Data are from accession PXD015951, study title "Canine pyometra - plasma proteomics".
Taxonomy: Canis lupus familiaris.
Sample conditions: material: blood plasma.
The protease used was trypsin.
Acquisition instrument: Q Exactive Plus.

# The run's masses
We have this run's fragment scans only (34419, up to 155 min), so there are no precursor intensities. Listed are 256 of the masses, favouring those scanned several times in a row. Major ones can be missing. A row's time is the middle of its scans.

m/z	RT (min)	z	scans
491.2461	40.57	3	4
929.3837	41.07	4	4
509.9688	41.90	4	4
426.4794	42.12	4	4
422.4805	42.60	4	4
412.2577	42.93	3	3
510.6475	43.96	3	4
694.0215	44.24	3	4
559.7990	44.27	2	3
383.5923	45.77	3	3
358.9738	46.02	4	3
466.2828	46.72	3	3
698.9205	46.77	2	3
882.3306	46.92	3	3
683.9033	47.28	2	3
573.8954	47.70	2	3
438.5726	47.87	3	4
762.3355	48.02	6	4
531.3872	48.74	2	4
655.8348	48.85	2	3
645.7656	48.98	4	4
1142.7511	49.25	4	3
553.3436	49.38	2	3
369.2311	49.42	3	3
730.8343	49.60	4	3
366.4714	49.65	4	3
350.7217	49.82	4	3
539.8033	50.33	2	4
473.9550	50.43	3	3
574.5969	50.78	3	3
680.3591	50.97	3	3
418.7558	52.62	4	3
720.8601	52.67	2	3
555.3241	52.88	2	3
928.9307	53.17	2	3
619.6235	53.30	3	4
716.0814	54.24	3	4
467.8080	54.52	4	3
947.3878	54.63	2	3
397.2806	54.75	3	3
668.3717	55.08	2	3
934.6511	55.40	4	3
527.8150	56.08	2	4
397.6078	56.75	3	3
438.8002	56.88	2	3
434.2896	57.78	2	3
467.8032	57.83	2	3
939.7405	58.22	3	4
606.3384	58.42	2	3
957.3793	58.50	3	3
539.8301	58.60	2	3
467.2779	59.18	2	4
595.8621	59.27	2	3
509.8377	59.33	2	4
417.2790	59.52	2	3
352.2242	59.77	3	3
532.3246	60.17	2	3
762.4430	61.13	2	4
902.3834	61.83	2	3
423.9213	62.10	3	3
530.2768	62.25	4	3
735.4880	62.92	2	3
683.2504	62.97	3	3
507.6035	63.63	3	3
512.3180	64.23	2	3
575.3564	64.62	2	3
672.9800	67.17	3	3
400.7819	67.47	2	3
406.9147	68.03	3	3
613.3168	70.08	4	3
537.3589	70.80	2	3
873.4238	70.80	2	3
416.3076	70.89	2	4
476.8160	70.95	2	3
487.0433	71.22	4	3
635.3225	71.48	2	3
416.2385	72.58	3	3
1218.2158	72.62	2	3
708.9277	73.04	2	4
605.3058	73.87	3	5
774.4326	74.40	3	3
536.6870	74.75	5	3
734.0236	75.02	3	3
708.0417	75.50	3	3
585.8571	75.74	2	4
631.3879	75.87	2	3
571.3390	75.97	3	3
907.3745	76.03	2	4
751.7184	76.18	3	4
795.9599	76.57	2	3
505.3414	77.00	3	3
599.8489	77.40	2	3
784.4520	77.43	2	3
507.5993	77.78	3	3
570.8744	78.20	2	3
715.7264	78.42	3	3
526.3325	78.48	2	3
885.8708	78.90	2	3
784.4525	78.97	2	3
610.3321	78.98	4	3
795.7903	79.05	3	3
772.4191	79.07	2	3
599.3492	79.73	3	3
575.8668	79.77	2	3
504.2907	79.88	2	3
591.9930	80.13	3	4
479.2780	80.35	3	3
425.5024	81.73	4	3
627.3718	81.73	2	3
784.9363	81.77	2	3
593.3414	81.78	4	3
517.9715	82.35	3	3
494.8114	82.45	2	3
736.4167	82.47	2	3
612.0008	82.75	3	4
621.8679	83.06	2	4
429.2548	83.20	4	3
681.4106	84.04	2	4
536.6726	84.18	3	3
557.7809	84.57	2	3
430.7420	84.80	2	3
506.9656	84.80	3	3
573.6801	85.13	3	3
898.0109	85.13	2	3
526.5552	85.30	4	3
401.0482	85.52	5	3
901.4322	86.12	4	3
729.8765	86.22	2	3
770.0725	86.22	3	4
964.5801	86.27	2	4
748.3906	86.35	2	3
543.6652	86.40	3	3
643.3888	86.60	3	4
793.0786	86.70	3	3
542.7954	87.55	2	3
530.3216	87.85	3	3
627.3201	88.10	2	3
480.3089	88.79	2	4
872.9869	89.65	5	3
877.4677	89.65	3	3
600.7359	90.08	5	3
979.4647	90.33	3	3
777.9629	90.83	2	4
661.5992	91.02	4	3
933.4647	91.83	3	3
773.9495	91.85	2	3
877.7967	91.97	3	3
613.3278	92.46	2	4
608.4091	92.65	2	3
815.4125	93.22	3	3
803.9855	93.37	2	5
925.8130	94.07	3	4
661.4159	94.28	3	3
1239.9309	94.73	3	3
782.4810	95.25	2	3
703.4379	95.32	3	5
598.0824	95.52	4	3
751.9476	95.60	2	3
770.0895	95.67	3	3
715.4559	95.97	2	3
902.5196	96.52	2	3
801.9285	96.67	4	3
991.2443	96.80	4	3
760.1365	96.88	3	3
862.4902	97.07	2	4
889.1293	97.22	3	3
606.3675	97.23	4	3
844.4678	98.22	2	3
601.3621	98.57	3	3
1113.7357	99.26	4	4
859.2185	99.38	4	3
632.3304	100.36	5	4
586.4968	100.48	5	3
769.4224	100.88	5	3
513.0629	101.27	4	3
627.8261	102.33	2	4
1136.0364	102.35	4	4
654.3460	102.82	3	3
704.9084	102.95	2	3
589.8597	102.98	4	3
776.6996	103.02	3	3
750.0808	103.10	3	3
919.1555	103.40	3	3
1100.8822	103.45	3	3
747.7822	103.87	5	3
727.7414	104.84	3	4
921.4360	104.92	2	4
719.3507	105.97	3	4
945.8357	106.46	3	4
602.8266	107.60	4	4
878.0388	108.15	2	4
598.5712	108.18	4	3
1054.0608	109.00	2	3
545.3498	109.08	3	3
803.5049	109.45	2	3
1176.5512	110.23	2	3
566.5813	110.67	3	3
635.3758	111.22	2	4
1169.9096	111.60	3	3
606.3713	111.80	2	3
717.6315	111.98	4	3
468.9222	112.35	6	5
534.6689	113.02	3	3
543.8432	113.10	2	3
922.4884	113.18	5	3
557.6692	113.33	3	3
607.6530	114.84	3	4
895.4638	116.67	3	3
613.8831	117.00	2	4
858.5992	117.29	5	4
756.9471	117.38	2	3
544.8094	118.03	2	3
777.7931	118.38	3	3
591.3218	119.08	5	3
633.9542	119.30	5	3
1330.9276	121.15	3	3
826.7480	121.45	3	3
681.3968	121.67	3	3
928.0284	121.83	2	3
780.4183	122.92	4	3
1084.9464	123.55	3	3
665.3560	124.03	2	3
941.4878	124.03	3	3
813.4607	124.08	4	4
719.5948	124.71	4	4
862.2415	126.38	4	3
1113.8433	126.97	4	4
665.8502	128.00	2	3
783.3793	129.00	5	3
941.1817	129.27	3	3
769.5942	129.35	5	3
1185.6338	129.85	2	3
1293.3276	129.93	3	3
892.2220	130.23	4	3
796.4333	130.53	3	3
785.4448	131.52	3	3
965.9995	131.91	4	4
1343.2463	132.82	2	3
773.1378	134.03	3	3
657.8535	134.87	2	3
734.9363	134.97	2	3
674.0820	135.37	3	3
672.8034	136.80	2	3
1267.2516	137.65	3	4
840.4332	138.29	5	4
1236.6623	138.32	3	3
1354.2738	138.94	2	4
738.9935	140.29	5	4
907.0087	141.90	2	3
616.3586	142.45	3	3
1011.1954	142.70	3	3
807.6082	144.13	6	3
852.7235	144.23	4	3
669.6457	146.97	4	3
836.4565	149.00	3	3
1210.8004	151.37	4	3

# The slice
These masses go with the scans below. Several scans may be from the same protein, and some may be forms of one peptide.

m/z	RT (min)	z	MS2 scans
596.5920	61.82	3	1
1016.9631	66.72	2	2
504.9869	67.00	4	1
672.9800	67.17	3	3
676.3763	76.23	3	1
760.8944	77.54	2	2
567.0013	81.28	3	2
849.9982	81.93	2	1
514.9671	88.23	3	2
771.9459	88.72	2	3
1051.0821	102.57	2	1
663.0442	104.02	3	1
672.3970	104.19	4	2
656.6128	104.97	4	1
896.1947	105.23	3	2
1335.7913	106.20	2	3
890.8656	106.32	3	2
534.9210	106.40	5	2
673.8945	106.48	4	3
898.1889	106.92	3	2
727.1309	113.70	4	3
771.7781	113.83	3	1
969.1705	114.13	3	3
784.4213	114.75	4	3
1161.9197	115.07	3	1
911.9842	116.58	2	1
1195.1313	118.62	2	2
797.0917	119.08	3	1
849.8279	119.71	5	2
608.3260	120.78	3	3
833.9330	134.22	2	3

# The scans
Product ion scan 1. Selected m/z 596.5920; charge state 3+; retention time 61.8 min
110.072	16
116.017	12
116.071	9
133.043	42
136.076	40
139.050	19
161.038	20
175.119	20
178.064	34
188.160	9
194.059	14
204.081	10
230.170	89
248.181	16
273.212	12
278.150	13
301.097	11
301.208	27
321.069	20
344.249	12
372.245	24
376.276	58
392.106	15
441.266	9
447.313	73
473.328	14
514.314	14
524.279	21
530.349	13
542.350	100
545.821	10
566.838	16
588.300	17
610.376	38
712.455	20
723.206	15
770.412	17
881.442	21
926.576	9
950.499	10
Ions assigned: 230.170: whole tag | 447.313: y2 | 376.276: y1 | 133.043: a1 | 136.076: immonium Y | 610.376: y3 | 524.279: y7-H2O 2+ | 321.069: b2 | 770.412: y4 | 392.106: b3 | 723.206: b6 | 950.499: y6-H2O
Best match: C[+57.0215]C[+57.0215]ATDDPPTC[+57.0215]YAK[+229.1629]
Confidence: near certain
Source protein: Albumin (ALB, P49822)

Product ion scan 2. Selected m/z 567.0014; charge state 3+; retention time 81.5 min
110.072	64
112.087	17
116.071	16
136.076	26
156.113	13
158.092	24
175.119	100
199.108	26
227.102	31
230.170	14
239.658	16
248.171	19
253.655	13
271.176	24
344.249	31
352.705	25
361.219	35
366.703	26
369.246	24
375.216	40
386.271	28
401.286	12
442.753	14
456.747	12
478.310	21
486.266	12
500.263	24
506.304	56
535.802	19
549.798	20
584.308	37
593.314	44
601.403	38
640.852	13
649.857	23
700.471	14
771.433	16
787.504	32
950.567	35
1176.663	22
Ions assigned: 175.119: y1 | 110.072: immonium H | 506.304: b2-NH3 | 593.314: b8 2+ | 375.216: b4 2+ | 601.403: y5 | 584.308: b8-H2O 2+ | 950.567: y8 | 787.504: y7 | 227.102: internal PE | 386.271: b1 | 366.703: b4-NH3 2+ | 199.108: internal PE-CO | 136.076: immonium Y | 271.176: y2-NH3 | 500.263: b6 2+ | 158.092: y1-NH3 | 649.857: b9 2+ | 1176.663: y10 | 549.798: b7 2+ | 112.087: immonium R-NH3 | 230.170: whole tag | 700.471: y6 | 253.655: b2-NH3 2+ | 640.852: b9-H2O 2+ | 456.747: b5 2+ | 401.286: y3
Best match: [+229.1629]-RHPEYSVSLLLR
Confidence: near certain
Source protein: Albumin (ALB, P49822)

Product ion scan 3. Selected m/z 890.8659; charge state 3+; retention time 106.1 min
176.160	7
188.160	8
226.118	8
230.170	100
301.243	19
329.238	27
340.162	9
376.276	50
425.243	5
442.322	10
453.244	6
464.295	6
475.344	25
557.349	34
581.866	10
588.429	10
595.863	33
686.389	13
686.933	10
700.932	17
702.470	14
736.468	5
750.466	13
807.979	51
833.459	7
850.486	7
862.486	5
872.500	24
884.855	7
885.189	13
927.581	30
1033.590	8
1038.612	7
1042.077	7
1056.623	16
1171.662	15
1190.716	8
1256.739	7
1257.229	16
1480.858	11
Ions assigned: 230.170: whole tag | 807.979: b10 2+ | 376.276: y1 | 557.349: b3 | 595.863: b6 2+ | 927.581: y6 | 329.238: b1 | 475.344: y2 | 872.500: b11 2+ | 301.243: a1 | 700.932: b8 2+ | 1056.623: y7 | 1171.662: y8 | 702.470: y4 | 885.189: precursor-NH3 3+ | 686.389: b4 | 750.466: b9 2+ | 1480.858: y11 | 588.429: y3 | 442.322: b2 | 340.162: internal PQN | 226.118: internal PQ | 1190.716: b6 | 833.459: b5 | 884.855: precursor-H2O 3+ | 1038.612: y7-H2O | 1042.077: b14 2+ | 464.295: y6 2+ | 453.244: internal PQNL
Best match: [+229.1629]-VLDEFK[+229.1629]PLVDEPQNLVK[+229.1629]
Confidence: near certain
Source protein: Albumin (ALB, P49822)

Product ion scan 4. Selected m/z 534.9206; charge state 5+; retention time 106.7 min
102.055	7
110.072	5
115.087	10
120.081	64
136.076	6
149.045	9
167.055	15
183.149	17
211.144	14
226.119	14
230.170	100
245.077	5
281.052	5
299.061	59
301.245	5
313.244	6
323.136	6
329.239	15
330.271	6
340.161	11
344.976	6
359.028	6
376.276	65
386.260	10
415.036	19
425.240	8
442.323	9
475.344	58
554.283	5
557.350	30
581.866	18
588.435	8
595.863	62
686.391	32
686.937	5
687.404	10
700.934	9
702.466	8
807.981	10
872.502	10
The same neutral mass as scan 3, at another charge. Shared peaks include scan 3's b6 2+, b8 2+, b10 2+, b11 2+, y1, y2, y3 and y4.
Ions assigned: 230.170: whole tag | 376.276: y1 | 120.081: immonium F | 595.863: b6 2+ | 475.344: y2 | 686.391: b4 | 557.350: b3 | 183.149: internal PL-CO | 329.239: b1 | 226.119: internal PQ | 211.144: internal PL | 340.161: internal PQN | 807.981: b10 2+ | 872.502: b11 2+ | 700.934: b8 2+ | 442.323: b2 | 702.466: y4 | 425.240: internal PLVD | 588.435: y3 | 102.055: immonium E | 245.077: internal DE | 301.245: a1 | 554.283: internal PLVDE
Best match: [+229.1629]-VLDEFK[+229.1629]PLVDEPQNLVK[+229.1629]
Confidence: near certain
Source protein: Albumin (ALB, P49822)

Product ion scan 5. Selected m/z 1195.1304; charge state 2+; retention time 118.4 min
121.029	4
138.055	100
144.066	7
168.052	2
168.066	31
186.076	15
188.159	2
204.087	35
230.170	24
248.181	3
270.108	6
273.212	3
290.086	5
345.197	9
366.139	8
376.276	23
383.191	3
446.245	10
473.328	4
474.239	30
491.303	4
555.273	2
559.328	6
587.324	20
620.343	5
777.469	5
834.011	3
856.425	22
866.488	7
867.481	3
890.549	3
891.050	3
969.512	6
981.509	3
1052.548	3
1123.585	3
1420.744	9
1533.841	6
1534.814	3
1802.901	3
Ions assigned: 474.239: b2 | 230.170: whole tag | 376.276: y1 | 856.425: b6 | 587.324: b3 | 446.245: a2 | 345.197: b1 | 1420.744: y11 | 866.488: y5 | 969.512: b7 | 1533.841: y12 | 270.108: internal PGD | 559.328: a3 | 620.343: y3 | 491.303: y2 | 1123.585: y8 | 383.191: internal LPGD | 1052.548: y7 | 981.509: y6
Best match: [+229.1629]-DELPGDLPSLAADFVEDK[+229.1629]
Confidence: near certain
Source protein: Albumin (ALB, P49822)

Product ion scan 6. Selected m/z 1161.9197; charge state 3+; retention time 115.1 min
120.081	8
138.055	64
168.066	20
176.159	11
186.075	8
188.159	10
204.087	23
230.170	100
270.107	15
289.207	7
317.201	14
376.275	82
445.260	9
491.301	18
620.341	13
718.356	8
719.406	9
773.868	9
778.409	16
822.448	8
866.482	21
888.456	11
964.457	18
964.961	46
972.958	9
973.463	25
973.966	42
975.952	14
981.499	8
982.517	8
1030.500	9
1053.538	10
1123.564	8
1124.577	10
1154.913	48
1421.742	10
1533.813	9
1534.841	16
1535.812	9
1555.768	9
Ions assigned: nothing assigned
Best match: no confident match

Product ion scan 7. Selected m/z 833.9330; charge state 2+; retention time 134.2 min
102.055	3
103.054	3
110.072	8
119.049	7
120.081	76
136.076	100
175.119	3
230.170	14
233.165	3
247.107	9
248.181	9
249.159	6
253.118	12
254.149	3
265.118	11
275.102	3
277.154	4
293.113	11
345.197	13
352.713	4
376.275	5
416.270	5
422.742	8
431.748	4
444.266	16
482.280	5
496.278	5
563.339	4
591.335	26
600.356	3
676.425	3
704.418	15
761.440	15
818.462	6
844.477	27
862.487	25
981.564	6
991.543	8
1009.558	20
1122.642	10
Ions assigned: 136.076: immonium Y | 120.081: immonium F | 844.477: b6-H2O | 591.335: b3 | 862.487: b6 | 1009.558: b7 | 444.266: b2 | 761.440: b5 | 704.418: b4 | 230.170: whole tag | 345.197: b1 | 253.118: y2 | 265.118: internal YE-CO | 293.113: internal YE | 1122.642: b8 | 991.543: b7-H2O | 981.564: a7 | 249.159: internal LY-CO | 416.270: a2 | 277.154: internal LY | 563.339: a3 | 102.055: immonium E | 676.425: a4 | 275.102: internal YE-H2O
Best match: [+229.1629]-DVFLGTFLYEYA
Confidence: near certain
Source protein: Albumin (ALB, P49822)

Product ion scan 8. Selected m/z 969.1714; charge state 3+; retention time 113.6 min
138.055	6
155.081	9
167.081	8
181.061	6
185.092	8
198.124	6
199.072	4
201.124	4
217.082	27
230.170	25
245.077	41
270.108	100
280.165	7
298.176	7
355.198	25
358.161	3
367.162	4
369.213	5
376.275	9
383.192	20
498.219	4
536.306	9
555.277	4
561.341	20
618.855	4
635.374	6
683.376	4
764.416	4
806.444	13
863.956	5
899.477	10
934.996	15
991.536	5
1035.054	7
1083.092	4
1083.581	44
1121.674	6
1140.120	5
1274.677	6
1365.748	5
Ions assigned: 270.108: internal PGD | 1083.581: y15 2+ | 245.077: b2 | 217.082: a2 | 230.170: whole tag | 561.341: y5 2+ | 383.192: internal LPGD | 934.996: y12 2+ | 806.444: y9 2+ | 899.477: y11 2+ | 536.306: y2 | 376.275: y1 | 155.081: internal PG | 185.092: internal PS | 167.081: internal PS-H2O | 298.176: internal LPS | 280.165: internal LPS-H2O | 1035.054: y14 2+ | 1121.674: y5 | 635.374: y3 | 1274.677: y19 2+ | 369.213: internal PSLA | 863.956: y10 2+ | 991.536: y13 2+ | 1365.748: y7 | 1140.120: y16 2+ | 201.124: internal SL | 618.855: y6 2+ | 764.416: y4 | 683.376: y7 2+ | 555.277: internal PSLAAD | 358.161: b3
Best match: DELPGDLPSLAADFVEDK[+229.1629]EVC[+57.0215]K[+229.1629]
Confidence: near certain
Source protein: Albumin (ALB, P49822)

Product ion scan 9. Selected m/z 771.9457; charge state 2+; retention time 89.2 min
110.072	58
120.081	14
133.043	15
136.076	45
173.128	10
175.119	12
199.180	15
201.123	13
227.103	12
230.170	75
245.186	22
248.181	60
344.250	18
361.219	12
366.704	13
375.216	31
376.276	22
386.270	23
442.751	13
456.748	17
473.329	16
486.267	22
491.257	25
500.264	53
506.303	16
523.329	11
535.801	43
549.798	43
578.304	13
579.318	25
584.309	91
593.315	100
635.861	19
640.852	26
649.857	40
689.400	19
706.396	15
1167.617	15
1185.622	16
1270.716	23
Compared with scan 2, the neutral mass is about 156.11 Da lighter. Shared peaks include scan 2's b1, b5 2+, b6 2+, b7 2+, b8 2+ and b9 2+. Moved by the same mass: that scan's y3 to 245.186 (y2 here).
Ions assigned: 593.315: b8 2+ | 584.309: b8-H2O 2+ | 230.170: whole tag | 110.072: immonium H | 500.264: b6 2+ | 136.076: immonium Y | 549.798: b7 2+ | 649.857: b9 2+ | 640.852: b9-H2O 2+ | 491.257: b6-H2O 2+ | 579.318: y10 2+ | 386.270: b1 | 245.186: y2 | 456.748: b5 2+ | 1185.622: b8 | 506.303: b2-NH3 | 1167.617: b8-H2O | 706.396: b10 2+ | 201.123: internal SL | 227.103: internal PE | 523.329: b2 | 173.128: internal SL-CO
Best match: [+229.1629]-RHPEYSVSLLL
Confidence: near certain
Source protein: Albumin (ALB, P49822)

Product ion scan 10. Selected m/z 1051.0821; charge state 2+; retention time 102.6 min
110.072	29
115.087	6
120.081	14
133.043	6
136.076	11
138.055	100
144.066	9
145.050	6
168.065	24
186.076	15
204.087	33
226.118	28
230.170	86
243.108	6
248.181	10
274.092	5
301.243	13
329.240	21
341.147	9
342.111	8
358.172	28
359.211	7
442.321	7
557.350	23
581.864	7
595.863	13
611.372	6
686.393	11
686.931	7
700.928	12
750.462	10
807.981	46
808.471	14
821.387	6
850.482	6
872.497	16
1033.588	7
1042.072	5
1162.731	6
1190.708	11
Against scan 4, this peptide measures about 569.42 Da lighter. Recurring here: scan 4's b1, b2, b3, b4, b8 2+, b10 2+ and b11 2+.
Ions assigned: 230.170: whole tag | 807.981: b10 2+ | 358.172: y3 | 557.350: b3 | 329.240: b1 | 872.497: b11 2+ | 120.081: immonium F | 301.243: a1 | 700.928: b8 2+ | 686.393: b4 | 1190.708: b6 | 750.462: b9 2+ | 341.147: y3-NH3 | 442.321: b2 | 243.108: y2-H2O | 1042.072: precursor-H2O 2+
Best match: [+229.1629]-VLDEFK[+229.1629]PLVDEPQN
Confidence: near certain
Source protein: Albumin (ALB, P49822)

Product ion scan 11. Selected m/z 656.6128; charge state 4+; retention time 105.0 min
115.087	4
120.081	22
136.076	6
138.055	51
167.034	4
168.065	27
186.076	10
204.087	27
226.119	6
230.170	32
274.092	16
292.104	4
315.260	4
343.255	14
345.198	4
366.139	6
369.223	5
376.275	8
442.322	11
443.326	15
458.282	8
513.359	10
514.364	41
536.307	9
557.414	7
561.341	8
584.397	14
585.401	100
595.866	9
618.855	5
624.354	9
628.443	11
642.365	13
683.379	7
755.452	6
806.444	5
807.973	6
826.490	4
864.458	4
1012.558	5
Relative to scan 8, the neutral mass is about 282.07 Da lighter. The peaks in common include that scan's y1, y2, y5 2+, y6 2+, y7 2+ and y9 2+.
Ions assigned: 230.170: whole tag | 120.081: immonium F | 642.365: b4 | 536.307: y2 | 624.354: b4-H2O | 376.275: y1 | 561.341: y5 2+ | 458.282: b2 | 683.379: y7 2+ | 755.452: b5 | 806.444: y9 2+ | 1012.558: b8 | 618.855: y6 2+ | 345.198: b1 | 826.490: b6
Best match: [+229.1629]-DLPSLAADFVEDK[+229.1629]EVC[+57.0215]K[+229.1629]
Confidence: near certain
Source protein: Albumin (ALB, P49822)

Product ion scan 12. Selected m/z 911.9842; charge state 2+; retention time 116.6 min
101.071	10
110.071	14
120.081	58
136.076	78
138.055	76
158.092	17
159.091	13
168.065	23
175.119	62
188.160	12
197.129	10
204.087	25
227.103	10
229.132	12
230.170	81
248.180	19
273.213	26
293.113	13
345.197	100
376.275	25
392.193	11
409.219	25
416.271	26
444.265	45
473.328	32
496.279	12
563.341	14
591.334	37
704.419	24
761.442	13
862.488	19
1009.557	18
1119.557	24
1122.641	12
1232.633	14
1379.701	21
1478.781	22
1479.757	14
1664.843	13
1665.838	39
Compared with scan 7, the neutral mass is about 156.10 Da heavier. Recurring here: scan 7's b1, b2, b3, b4, b5, b6, b7 and b8. Moved by the same mass: that scan's y2 to 409.219 (y3 here).
Ions assigned: 345.197: b1 | 230.170: whole tag | 136.076: immonium Y | 175.119: y1 | 120.081: immonium F | 444.265: b2 | 591.334: b3 | 416.271: a2 | 409.219: y3 | 704.419: b4 | 1119.557: y9 | 1478.781: y12 | 1379.701: y11 | 862.488: b6 | 1009.557: b7 | 158.092: y1-NH3 | 1232.633: y10 | 563.341: a3 | 293.113: internal YE | 761.442: b5 | 229.132: y2-NH3 | 1122.641: b8 | 392.193: y3-NH3
Best match: [+229.1629]-DVFLGTFLYEYAR
Confidence: near certain
Source protein: Albumin (ALB, P49822)

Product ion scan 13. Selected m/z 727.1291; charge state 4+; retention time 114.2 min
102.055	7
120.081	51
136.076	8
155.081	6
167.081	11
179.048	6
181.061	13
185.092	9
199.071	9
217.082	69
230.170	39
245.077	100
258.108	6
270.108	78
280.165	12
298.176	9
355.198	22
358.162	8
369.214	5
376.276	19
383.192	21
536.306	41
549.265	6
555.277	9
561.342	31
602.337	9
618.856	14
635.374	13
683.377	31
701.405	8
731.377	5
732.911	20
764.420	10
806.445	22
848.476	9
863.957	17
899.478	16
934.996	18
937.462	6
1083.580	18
Same neutral mass as scan 8, in a different charge state. Recurring here: scan 8's y5 2+, y6 2+, y7 2+, y9 2+, y10 2+, y11 2+, y12 2+ and y15 2+.
Ions assigned: 245.077: b2 | 270.108: internal PGD | 217.082: a2 | 120.081: immonium F | 536.306: y2 | 230.170: whole tag | 683.377: y7 2+ | 561.342: y5 2+ | 806.445: y9 2+ | 383.192: internal LPGD | 732.911: y8 2+ | 376.276: y1 | 934.996: y12 2+ | 1083.580: y15 2+ | 863.957: y10 2+ | 899.478: y11 2+ | 618.856: y6 2+ | 635.374: y3 | 280.165: internal LPS-H2O | 167.081: internal PS-H2O | 764.420: y4 | 298.176: internal LPS | 602.337: internal EDK[+229.1629] | 555.277: internal PSLAAD | 185.092: internal PS | 358.162: b3 | 701.405: internal VEDK[+229.1629] | 102.055: immonium E | 258.108: internal AAD | 155.081: internal PG | 731.377: internal EDK[+229.1629]E | 369.214: internal PSLA
Best match: DELPGDLPSLAADFVEDK[+229.1629]EVC[+57.0215]K[+229.1629]
Confidence: near certain
Source protein: Albumin (ALB, P49822)

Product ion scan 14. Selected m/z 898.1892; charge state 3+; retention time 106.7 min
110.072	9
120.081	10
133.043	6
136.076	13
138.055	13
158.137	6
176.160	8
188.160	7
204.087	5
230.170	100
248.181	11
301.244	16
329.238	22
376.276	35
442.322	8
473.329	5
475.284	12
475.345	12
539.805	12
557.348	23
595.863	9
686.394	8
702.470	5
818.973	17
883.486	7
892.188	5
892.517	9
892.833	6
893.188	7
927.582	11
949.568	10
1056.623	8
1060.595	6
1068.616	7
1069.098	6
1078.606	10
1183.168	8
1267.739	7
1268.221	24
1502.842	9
Relative to scan 3, this peptide measures about 21.97 Da heavier. The peaks in common include that scan's b2, b3, b4, b6 2+, y1, y2, y4 and y6. Shifted by that mass, divided by the ion's charge: that scan's b11 2+ to 883.486, y7 to 1078.606, y11 to 1502.842.
Ions assigned: 230.170: whole tag | 376.276: y1 | 557.348: b3 | 329.238: b1 | 301.244: a1 | 539.805: y7 2+ | 475.345: y2 | 927.582: y6 | 1078.606: y7 | 120.081: immonium F | 1502.842: y11 | 595.863: b6 2+ | 892.517: precursor-NH3 3+ | 442.322: b2 | 686.394: b4 | 1068.616: y14 2+ | 883.486: b11 2+ | 1060.595: y7-H2O | 892.188: precursor-H2O 3+ | 702.470: y4
Best match: [+229.1629]-VLDEFK[+229.1629]PLVDEPQNLVK[+229.1629], carrying a sodium ion in place of a proton (+21.982 Da) at an undetermined site
Confidence: very likely
Source protein: Albumin (ALB, P49822)

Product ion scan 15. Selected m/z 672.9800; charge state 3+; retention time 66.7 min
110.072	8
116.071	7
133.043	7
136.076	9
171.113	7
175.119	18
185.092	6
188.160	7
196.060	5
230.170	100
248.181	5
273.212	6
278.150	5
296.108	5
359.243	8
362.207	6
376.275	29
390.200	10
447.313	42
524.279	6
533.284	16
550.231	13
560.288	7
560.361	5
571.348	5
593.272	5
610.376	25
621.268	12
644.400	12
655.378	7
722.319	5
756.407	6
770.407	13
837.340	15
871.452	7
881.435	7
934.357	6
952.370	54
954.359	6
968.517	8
Against scan 1, the neutral mass is about 229.16 Da heavier. Recurring here: scan 1's y1, y2, y3 and y4. Shifted by that mass: scan 1's b2 to 550.231, b3 to 621.268, b6 to 952.370.
Ions assigned: 230.170: whole tag | 952.370: b6 | 447.313: y2 | 376.275: y1 | 610.376: y3 | 533.284: y7 2+ | 837.340: b5 | 770.407: y4 | 550.231: b2 | 621.268: b3 | 390.200: b1 | 136.076: immonium Y | 871.452: y5 | 133.043: immonium C(cam) | 934.357: b6-H2O | 524.279: y7-H2O 2+ | 362.207: a1 | 722.319: b4 | 593.272: a3
Best match: [+229.1629]-C[+57.0215]C[+57.0215]ATDDPPTC[+57.0215]YAK[+229.1629]
Confidence: near certain
Source protein: Albumin (ALB, P49822)

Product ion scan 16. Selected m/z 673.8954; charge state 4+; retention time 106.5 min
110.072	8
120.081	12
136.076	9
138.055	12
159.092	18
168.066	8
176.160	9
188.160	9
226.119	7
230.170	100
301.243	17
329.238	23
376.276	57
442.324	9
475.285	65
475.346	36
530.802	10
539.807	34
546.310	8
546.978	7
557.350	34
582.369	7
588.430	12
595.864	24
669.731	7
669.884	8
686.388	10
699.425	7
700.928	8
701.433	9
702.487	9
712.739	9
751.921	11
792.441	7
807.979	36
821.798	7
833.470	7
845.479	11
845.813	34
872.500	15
The same neutral mass and time as scan 14, whose b2, b3, b4, b6 2+, y2 and y7 2+ are here too. So it is probably the same peptide, although on its own this scan gives no match.
Ions assigned: nothing assigned
Best match: unknown

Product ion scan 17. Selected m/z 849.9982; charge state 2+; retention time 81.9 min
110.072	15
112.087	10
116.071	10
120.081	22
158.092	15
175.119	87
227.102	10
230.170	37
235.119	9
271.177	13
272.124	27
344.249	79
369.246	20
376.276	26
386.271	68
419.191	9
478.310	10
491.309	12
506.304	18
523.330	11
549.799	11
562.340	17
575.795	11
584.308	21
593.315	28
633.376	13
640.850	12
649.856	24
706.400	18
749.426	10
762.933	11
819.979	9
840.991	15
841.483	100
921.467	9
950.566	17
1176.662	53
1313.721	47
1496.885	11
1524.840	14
Same neutral mass as scan 2, at another charge and at about the same time. The peaks in common include scan 2's b1, b7 2+, b8 2+, b9 2+, y1, y8 and y10.
Ions assigned: 841.483: precursor-NH3 2+ | 175.119: y1 | 386.271: b1 | 1176.662: y10 | 1313.721: y11 | 230.170: whole tag | 593.315: b8 2+ | 649.856: b9 2+ | 584.308: b8-H2O 2+ | 706.400: b10 2+ | 506.304: b2-NH3 | 950.566: y8 | 110.072: immonium H | 158.092: y1-NH3 | 840.991: precursor-H2O 2+ | 271.177: y2-NH3 | 640.850: b9-H2O 2+ | 523.330: b2 | 549.799: b7 2+ | 762.933: b11 2+ | 227.102: internal PE | 112.087: immonium R-NH3 | 749.426: b4 | 235.119: internal HP
Best match: [+229.1629]-RHPEYSVSLLLR
Confidence: near certain
Source protein: Albumin (ALB, P49822)

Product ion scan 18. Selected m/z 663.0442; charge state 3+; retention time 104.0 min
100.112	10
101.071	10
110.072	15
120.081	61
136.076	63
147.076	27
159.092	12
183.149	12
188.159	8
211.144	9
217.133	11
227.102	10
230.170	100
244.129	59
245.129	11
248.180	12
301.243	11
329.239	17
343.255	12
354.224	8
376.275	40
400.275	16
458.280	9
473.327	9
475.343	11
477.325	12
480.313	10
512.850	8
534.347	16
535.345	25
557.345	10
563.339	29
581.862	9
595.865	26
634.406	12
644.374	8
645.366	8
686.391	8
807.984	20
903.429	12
Compared with scan 10, this peptide measures about 114.04 Da lighter. Shared peaks include scan 10's b1, b3, b4 and b10 2+. Moved by the same mass: scan 10's y3 to 244.129 (y2 here).
Ions assigned: 230.170: whole tag | 120.081: immonium F | 244.129: y2 | 147.076: y1 | 595.865: b6 2+ | 807.984: b10 2+ | 329.239: b1 | 301.243: a1 | 101.071: immonium Q | 557.345: b3 | 227.102: y2-NH3 | 686.391: b4
Best match: [+229.1629]-VLDEFK[+229.1629]PLVDEPQ
Confidence: near certain
Source protein: Albumin (ALB, P49822)

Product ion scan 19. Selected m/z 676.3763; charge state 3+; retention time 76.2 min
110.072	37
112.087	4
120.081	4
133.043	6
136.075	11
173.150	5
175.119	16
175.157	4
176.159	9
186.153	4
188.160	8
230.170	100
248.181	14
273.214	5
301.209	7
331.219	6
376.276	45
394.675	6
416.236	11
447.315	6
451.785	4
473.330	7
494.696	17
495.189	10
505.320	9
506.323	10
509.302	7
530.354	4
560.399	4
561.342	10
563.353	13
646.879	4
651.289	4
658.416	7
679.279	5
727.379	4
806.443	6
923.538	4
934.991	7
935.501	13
Ions assigned: 230.170: whole tag | 376.276: y1 | 416.236: b2 | 561.342: y5 2+ | 301.209: b1 | 806.443: y9 2+ | 133.043: immonium C(cam) | 273.214: a1 | 120.081: immonium F
Best match: [+229.1629]-ADFVEDK[+229.1629]EVC[+57.0215]K[+229.1629]
Confidence: toss-up
Source protein: Albumin (ALB, P49822), if the peptide is right

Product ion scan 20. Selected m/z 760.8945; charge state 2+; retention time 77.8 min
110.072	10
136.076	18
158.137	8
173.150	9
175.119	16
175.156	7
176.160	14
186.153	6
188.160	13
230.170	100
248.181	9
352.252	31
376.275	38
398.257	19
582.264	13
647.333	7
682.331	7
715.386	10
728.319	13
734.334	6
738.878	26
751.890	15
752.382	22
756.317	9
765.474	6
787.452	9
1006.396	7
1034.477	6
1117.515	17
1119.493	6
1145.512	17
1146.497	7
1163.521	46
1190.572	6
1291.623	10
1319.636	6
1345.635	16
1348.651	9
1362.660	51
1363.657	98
Ions assigned: 230.170: whole tag | 376.275: y1 | 752.382: precursor-NH3 2+ | 1145.512: b7 | 1117.515: a7 | 751.890: precursor-H2O 2+ | 787.452: y4 | 734.334: b4 | 1190.572: y7
Best match: [+229.1629]-TNC[+57.0215]ELFEK[+229.1629] plus a sodium ion in place of a proton (+21.982 Da), site not determined
Confidence: toss-up
Source protein: Albumin (ALB, P49822), if the peptide is right

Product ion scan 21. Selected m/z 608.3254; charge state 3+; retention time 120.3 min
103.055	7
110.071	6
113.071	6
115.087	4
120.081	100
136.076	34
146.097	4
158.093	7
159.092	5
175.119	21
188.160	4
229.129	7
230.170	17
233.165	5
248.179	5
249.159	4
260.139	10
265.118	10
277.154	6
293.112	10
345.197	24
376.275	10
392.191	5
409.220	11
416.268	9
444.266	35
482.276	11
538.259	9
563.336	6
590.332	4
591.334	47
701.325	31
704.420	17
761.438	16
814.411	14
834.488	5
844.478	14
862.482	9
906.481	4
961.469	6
The same neutral mass as scan 12, in a different charge state, but 4 min later. The peaks in common include that scan's b1, b2, b3, b4, b5, b6, y1 and y3.
Ions assigned: 120.081: immonium F | 591.334: b3 | 444.266: b2 | 136.076: immonium Y | 701.325: y5 | 345.197: b1 | 175.119: y1 | 230.170: whole tag | 704.420: b4 | 761.438: b5 | 814.411: y6 | 844.478: b6-H2O | 409.220: y3 | 293.112: internal YE | 265.118: internal YE-CO | 538.259: y4 | 416.268: a2 | 862.482: b6 | 229.129: y2-NH3 | 158.093: y1-NH3 | 961.469: y7 | 563.336: a3 | 277.154: internal LY | 392.191: y3-NH3 | 834.488: a6 | 249.159: internal LY-CO
Best match: [+229.1629]-DVFLGTFLYEYAR
Confidence: near certain
Source protein: Albumin (ALB, P49822)

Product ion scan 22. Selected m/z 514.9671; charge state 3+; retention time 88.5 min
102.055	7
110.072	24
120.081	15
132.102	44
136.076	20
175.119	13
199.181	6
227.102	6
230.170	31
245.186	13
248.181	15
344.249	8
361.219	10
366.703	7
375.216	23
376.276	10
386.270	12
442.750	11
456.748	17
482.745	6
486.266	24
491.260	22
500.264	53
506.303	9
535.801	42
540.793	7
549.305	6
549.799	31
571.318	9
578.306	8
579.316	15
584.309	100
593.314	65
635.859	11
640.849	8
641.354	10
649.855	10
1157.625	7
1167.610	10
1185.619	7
Same neutral mass as scan 9, at another charge. The peaks in common include scan 9's b5 2+, b6 2+, b7 2+, b8, b8 2+, b9 2+, y2 and y10 2+.
Ions assigned: 584.309: b8-H2O 2+ | 593.314: b8 2+ | 500.264: b6 2+ | 132.102: y1 | 549.799: b7 2+ | 230.170: whole tag | 110.072: immonium H | 375.216: b4 2+ | 491.260: b6-H2O 2+ | 136.076: immonium Y | 456.748: b5 2+ | 579.316: y10 2+ | 245.186: y2 | 386.270: b1 | 641.354: b9-H2O 2+ isotope | 1167.610: b8-H2O | 649.855: b9 2+ | 506.303: b2-NH3 | 640.849: b9-H2O 2+ | 1185.619: b8 | 1157.625: y10 | 366.703: b4-NH3 2+ | 102.055: immonium E | 540.793: b7-H2O 2+ | 227.102: internal PE
Best match: [+229.1629]-RHPEYSVSLLL
Confidence: near certain
Source protein: Albumin (ALB, P49822)

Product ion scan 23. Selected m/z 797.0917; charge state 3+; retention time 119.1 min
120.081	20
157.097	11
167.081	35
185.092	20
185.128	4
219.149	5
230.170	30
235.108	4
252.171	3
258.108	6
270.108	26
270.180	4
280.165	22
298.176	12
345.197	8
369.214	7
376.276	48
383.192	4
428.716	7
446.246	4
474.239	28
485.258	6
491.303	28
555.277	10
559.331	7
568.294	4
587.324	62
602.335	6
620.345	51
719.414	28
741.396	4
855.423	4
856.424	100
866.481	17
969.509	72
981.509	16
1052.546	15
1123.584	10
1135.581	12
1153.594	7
Same neutral mass as scan 5, in a different charge state. The peaks in common include that scan's b7, y1, y2, y3, y5, y6, y7 and y8.
Ions assigned: 856.424: b6 | 969.509: b7 | 587.324: b3 | 620.345: y3 | 376.276: y1 | 167.081: internal PS-H2O | 230.170: whole tag | 474.239: b2 | 491.303: y2 | 719.414: y4 | 270.108: internal PGD | 280.165: internal LPS-H2O | 185.092: internal PS | 120.081: immonium F | 866.481: y5 | 981.509: y6 | 1052.546: y7 | 298.176: internal LPS | 1135.581: b9-H2O | 157.097: internal PS-CO | 555.277: internal PSLAAD | 1123.584: y8 | 345.197: b1 | 369.214: internal PSLA | 559.331: a3 | 1153.594: b9 | 258.108: internal AAD | 602.335: y3-H2O | 446.246: a2 | 383.192: internal LPGD | 185.128: internal LA | 741.396: b5
Best match: [+229.1629]-DELPGDLPSLAADFVEDK[+229.1629]
Confidence: near certain
Source protein: Albumin (ALB, P49822)

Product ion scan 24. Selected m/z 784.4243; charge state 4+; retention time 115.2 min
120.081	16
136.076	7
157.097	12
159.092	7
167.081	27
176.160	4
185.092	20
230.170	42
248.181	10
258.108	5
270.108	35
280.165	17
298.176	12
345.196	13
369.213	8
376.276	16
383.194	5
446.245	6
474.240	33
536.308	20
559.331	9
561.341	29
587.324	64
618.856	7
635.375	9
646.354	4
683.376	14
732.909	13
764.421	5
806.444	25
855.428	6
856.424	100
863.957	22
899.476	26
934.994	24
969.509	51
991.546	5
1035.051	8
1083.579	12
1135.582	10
Compared with scan 8, the neutral mass is about 229.18 Da heavier. Recurring here: that scan's y6 2+, y7 2+, y9 2+, y10 2+, y11 2+, y12 2+, y14 2+ and y15 2+. Shifted by that mass: scan 8's b3 to 587.324.
Ions assigned: 856.424: b6 | 587.324: b3 | 969.509: b7 | 230.170: whole tag | 270.108: internal PGD | 474.240: b2 | 561.341: y5 2+ | 167.081: internal PS-H2O | 899.476: y11 2+ | 806.444: y9 2+ | 934.994: y12 2+ | 863.957: y10 2+ | 536.308: y2 | 185.092: internal PS | 280.165: internal LPS-H2O | 376.276: y1 | 120.081: immonium F | 683.376: y7 2+ | 345.196: b1 | 732.909: y8 2+ | 1083.579: y15 2+ | 157.097: internal PS-CO | 298.176: internal LPS | 1135.582: b9-H2O | 559.331: a3 | 635.375: y3 | 369.213: internal PSLA | 1035.051: y14 2+ | 618.856: y6 2+ | 446.245: a2 | 764.421: y4 | 258.108: internal AAD | 383.194: internal LPGD
Best match: [+229.1629]-DELPGDLPSLAADFVEDK[+229.1629]EVC[+57.0215]K[+229.1629]
Confidence: near certain
Source protein: Albumin (ALB, P49822)

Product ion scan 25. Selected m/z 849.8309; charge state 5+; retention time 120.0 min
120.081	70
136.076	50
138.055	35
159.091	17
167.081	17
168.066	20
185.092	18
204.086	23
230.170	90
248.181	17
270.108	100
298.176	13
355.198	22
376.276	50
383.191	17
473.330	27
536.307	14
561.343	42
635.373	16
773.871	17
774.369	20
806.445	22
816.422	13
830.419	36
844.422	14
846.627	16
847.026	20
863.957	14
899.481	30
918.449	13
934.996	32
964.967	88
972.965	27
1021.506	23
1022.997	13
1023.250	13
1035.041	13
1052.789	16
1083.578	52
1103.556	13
Ions assigned: nothing assigned
Best match: unknown

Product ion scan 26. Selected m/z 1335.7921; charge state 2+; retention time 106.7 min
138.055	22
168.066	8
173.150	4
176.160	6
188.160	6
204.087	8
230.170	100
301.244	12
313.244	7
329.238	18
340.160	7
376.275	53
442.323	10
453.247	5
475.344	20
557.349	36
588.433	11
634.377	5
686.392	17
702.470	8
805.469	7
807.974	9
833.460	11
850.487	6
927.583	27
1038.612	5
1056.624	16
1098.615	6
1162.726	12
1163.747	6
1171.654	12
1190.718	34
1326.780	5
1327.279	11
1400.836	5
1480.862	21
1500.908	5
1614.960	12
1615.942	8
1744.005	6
Same neutral mass as scan 4, in a different charge state and at about the same time. The peaks in common include that scan's b2, b3, b4, b10 2+, y1, y2, y3 and y4.
Ions assigned: 230.170: whole tag | 376.275: y1 | 557.349: b3 | 1190.718: b6 | 927.583: y6 | 1480.862: y11 | 475.344: y2 | 329.238: b1 | 686.392: b4 | 1056.624: y7 | 301.244: a1 | 1162.726: a6 | 1171.654: y8 | 1614.960: b10 | 1327.279: precursor-NH3 2+ | 833.460: b5 | 588.433: y3 | 442.323: b2 | 807.974: b10 2+ | 702.470: y4 | 340.160: internal PQN | 805.469: a5 | 1744.005: b11 | 1098.615: b15 2+ | 1038.612: y7-H2O | 1326.780: precursor-H2O 2+ | 453.247: internal PQNL | 634.377: internal EFK[+229.1629]
Best match: [+229.1629]-VLDEFK[+229.1629]PLVDEPQNLVK[+229.1629]
Confidence: near certain
Source protein: Albumin (ALB, P49822)

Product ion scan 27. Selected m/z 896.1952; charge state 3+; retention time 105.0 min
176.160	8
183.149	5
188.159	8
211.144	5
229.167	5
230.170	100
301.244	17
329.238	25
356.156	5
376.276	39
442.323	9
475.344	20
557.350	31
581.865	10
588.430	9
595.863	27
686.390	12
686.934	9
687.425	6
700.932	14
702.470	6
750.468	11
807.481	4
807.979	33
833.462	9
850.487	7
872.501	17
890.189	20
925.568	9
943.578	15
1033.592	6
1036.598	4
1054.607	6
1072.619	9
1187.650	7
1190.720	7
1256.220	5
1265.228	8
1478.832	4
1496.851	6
Against scan 3, the neutral mass is about 15.99 Da heavier. Recurring here: that scan's b8 2+, b9 2+, b10 2+, b11 2+, y1, y2, y3 and y4. Shifted by that mass: scan 3's y6 to 943.578, y7 to 1072.619, y8 to 1187.650, y11 to 1496.851.
Ions assigned: 230.170: whole tag | 376.276: y1 | 807.979: b10 2+ | 557.350: b3 | 595.863: b6 2+ | 329.238: b1 | 475.344: y2 | 890.189: precursor-H2O 3+ | 301.244: a1 | 872.501: b11 2+ | 943.578: y6 | 700.932: b8 2+ | 686.390: b4 | 750.468: b9 2+ | 442.323: b2 | 833.462: b5 | 588.430: y3 | 1072.619: y7 | 1187.650: y8 | 1190.720: b6 | 1054.607: y7-H2O | 702.470: y4 | 1496.851: y11 | 211.144: internal PL | 356.156: internal P[+15.9949]QN | 183.149: internal PL-CO | 1478.832: y11-H2O
Best match: [+229.1629]-VLDEFK[+229.1629]PLVDEP[+15.9949]QNLVK[+229.1629]
Confidence: likely
Source protein: Albumin (ALB, P49822), if the peptide is right

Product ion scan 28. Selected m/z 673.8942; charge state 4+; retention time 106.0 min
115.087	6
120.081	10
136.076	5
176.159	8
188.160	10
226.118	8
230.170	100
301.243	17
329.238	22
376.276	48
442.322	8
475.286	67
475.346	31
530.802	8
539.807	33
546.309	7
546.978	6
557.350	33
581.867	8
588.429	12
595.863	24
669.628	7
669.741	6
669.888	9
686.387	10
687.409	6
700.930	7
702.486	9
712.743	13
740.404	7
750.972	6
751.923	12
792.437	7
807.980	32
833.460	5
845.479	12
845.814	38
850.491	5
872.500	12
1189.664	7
The same neutral mass and time as scan 14, whose b2, b3, b4, b6 2+, y2, y4 and y7 2+ recur. So it is probably the same peptide, although on its own this scan gives no match.
Ions assigned: nothing assigned
Best match: none found

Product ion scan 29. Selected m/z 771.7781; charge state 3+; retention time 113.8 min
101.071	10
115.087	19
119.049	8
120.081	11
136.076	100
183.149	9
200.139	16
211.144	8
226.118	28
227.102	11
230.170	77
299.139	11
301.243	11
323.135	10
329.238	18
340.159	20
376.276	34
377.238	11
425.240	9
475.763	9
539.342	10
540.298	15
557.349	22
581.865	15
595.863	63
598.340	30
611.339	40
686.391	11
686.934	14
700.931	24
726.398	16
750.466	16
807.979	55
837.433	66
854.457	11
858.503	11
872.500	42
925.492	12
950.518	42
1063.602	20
Relative to scan 10, this peptide measures about 212.16 Da heavier. Shared peaks include scan 10's b1, b3, b4, b8 2+, b9 2+, b10 2+ and b11 2+.
Ions assigned: 230.170: whole tag | 595.863: b6 2+ | 807.979: b10 2+ | 872.500: b11 2+ | 700.931: b8 2+ | 557.349: b3 | 340.159: internal PQN | 329.238: b1 | 750.466: b9 2+ | 301.243: a1 | 686.391: b4 | 120.081: immonium F | 101.071: immonium Q | 539.342: b3-H2O | 425.240: internal PLVD
Best match: [+229.1629]-VLDEFK[+229.1629]PLVDEPQNLV
Confidence: near certain
Source protein: Albumin (ALB, P49822)

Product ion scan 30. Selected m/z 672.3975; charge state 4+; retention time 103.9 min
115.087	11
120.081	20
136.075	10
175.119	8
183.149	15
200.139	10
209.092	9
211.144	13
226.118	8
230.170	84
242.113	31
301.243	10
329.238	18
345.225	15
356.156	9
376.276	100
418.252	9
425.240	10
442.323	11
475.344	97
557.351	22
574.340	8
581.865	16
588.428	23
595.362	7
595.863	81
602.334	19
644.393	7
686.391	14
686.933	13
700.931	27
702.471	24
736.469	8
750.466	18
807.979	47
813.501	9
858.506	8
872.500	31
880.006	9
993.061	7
Compared with scan 3, this peptide measures about 15.99 Da heavier. The peaks in common include that scan's b8 2+, b9 2+, b10 2+, b11 2+, y1, y2, y3 and y4.
Ions assigned: 376.276: y1 | 475.344: y2 | 230.170: whole tag | 595.863: b6 2+ | 807.979: b10 2+ | 872.500: b11 2+ | 242.113: internal P[+15.9949]Q | 700.931: b8 2+ | 702.471: y4 | 588.428: y3 | 557.351: b3 | 120.081: immonium F | 750.466: b9 2+ | 329.238: b1 | 183.149: internal PL-CO | 686.391: b4 | 211.144: internal PL | 442.323: b2 | 301.243: a1 | 425.240: internal PLVD | 813.501: y5-NH3 | 356.156: internal P[+15.9949]QN | 993.061: b13 2+ | 644.393: b7 2+
Best match: [+229.1629]-VLDEFK[+229.1629]PLVDEP[+15.9949]QNLVK[+229.1629]
Confidence: likely
Source protein: Albumin (ALB, P49822), if the peptide is right

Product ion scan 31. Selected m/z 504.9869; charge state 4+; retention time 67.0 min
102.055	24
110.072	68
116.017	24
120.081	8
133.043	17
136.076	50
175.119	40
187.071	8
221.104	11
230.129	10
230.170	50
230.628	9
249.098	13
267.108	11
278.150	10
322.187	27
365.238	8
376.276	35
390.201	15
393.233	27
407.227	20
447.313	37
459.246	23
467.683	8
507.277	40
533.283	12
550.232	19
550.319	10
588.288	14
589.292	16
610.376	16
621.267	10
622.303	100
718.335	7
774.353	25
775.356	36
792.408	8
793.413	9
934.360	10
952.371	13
Same neutral mass as scan 15, at another charge and at about the same time. Shared peaks include scan 15's b1, b2, b3, b6, y1, y2, y3 and y7 2+.
Ions assigned: 136.076: immonium Y | 230.170: whole tag | 447.313: y2 | 376.276: y1 | 550.232: b2 | 133.043: immonium C(cam) | 610.376: y3 | 390.201: b1 | 952.371: b6 | 533.283: y7 2+ | 621.267: b3 | 934.360: b6-H2O
Best match: [+229.1629]-C[+57.0215]C[+57.0215]ATDDPPTC[+57.0215]YAK[+229.1629]
Confidence: near certain
Source protein: Albumin (ALB, P49822)
Probable second peptide in the scan: [+229.1629]-YNDLGEEHFR [z=3] - 175.119: y1 | 322.187: y2 | 459.246: y3 | 507.277: b2 | 588.288: y4 | 622.303: b3 | 774.353: y6 | 792.408: b5

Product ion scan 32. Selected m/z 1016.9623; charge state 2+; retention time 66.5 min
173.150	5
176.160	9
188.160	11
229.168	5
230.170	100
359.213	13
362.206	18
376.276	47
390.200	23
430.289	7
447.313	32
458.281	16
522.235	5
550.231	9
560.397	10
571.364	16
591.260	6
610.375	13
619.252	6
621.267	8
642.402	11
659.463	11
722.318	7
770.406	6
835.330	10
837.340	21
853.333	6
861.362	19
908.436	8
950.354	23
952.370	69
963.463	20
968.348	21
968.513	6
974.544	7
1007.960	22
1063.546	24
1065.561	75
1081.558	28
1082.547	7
Against scan 31, the neutral mass is about 15.99 Da heavier. Shared peaks include that scan's b1, b2, b3, b6, y1, y2 and y3.
Ions assigned: 230.170: whole tag | 952.370: b6 | 376.276: y1 | 447.313: y2 | 1081.558: y7 | 1063.546: y7-H2O | 390.200: b1 | 1007.960: precursor-H2O 2+ | 837.340: b5 | 362.206: a1 | 610.375: y3 | 550.231: b2 | 621.267: b3 | 722.318: b4 | 430.289: y2-NH3 | 770.406: y4 | 968.513: y6 | 522.235: a2
Best match: [+229.1629]-C[+57.0215]C[+57.0215]ATDDP[+15.9949]PTC[+57.0215]YAK[+229.1629]
Confidence: likely
Not ruled out: [+229.1629]-C[+57.0215]C[+57.0215]ATDDPP[+15.9949]TC[+57.0215]YAK[+229.1629] (long shot)
The doubt is over which residue is modified.
Source protein: Albumin (ALB, P49822), if the peptide is right

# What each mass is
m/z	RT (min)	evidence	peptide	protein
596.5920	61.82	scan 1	C[+57.0215]C[+57.0215]ATDDPPTC[+57.0215]YAK[+229.1629]	ALB
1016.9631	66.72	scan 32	[+229.1629]-C[+57.0215]C[+57.0215]ATDDP[+15.9949]PTC[+57.0215]YAK[+229.1629] (uncertain)	ALB, if the peptide is right
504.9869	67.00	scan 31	[+229.1629]-C[+57.0215]C[+57.0215]ATDDPPTC[+57.0215]YAK[+229.1629]	ALB
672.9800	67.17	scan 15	[+229.1629]-C[+57.0215]C[+57.0215]ATDDPPTC[+57.0215]YAK[+229.1629]	ALB
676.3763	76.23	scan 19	[+229.1629]-ADFVEDK[+229.1629]EVC[+57.0215]K[+229.1629] (only a guess)	ALB, if the peptide is right
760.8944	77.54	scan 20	[+229.1629]-TNC[+57.0215]ELFEK[+229.1629] with a sodium ion in place of a proton (+21.982 Da) (unlocalised) (only a guess)	ALB, if the peptide is right
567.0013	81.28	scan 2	[+229.1629]-RHPEYSVSLLLR	ALB
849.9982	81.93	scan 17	[+229.1629]-RHPEYSVSLLLR	ALB
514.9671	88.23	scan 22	[+229.1629]-RHPEYSVSLLL	ALB
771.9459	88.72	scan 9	[+229.1629]-RHPEYSVSLLL	ALB
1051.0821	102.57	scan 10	[+229.1629]-VLDEFK[+229.1629]PLVDEPQN	ALB
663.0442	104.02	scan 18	[+229.1629]-VLDEFK[+229.1629]PLVDEPQ	ALB
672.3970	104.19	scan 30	[+229.1629]-VLDEFK[+229.1629]PLVDEP[+15.9949]QNLVK[+229.1629] (uncertain)	ALB, if the peptide is right
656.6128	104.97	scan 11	[+229.1629]-DLPSLAADFVEDK[+229.1629]EVC[+57.0215]K[+229.1629]	ALB
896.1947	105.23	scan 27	[+229.1629]-VLDEFK[+229.1629]PLVDEP[+15.9949]QNLVK[+229.1629] (uncertain)	ALB, if the peptide is right
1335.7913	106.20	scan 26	[+229.1629]-VLDEFK[+229.1629]PLVDEPQNLVK[+229.1629]	ALB
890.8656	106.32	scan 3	[+229.1629]-VLDEFK[+229.1629]PLVDEPQNLVK[+229.1629]	ALB
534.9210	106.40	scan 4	[+229.1629]-VLDEFK[+229.1629]PLVDEPQNLVK[+229.1629]	ALB
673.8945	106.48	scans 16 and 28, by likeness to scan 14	[+229.1629]-VLDEFK[+229.1629]PLVDEPQNLVK[+229.1629] with a sodium ion in place of a proton (+21.982 Da) (unlocalised)	ALB
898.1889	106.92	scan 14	[+229.1629]-VLDEFK[+229.1629]PLVDEPQNLVK[+229.1629] and a sodium ion in place of a proton (+21.982 Da), position not fixed by the fragments	ALB
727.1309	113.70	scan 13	DELPGDLPSLAADFVEDK[+229.1629]EVC[+57.0215]K[+229.1629]	ALB
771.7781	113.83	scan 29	[+229.1629]-VLDEFK[+229.1629]PLVDEPQNLV	ALB
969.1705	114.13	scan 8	DELPGDLPSLAADFVEDK[+229.1629]EVC[+57.0215]K[+229.1629]	ALB
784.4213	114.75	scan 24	[+229.1629]-DELPGDLPSLAADFVEDK[+229.1629]EVC[+57.0215]K[+229.1629]	ALB
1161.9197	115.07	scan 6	not assigned	-
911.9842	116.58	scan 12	[+229.1629]-DVFLGTFLYEYAR	ALB
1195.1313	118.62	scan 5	[+229.1629]-DELPGDLPSLAADFVEDK[+229.1629]	ALB
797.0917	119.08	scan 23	[+229.1629]-DELPGDLPSLAADFVEDK[+229.1629]	ALB
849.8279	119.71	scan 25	not assigned	-
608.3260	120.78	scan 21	[+229.1629]-DVFLGTFLYEYAR	ALB
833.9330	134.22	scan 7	[+229.1629]-DVFLGTFLYEYA	ALB

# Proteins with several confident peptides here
- Scans 1, 2, 3, 4, 5, 7, 8, 9, 10, 11, 12, 13, 14, 15, 17, 18, 21, 22, 23, 24, 26, 29 and 31: 12 peptides of Albumin (ALB, P49822). These scans cover residues 320-341, 348-372 and 384-413 of its 608 residues. Scans 19, 20, 27, 30 and 32 may belong here too.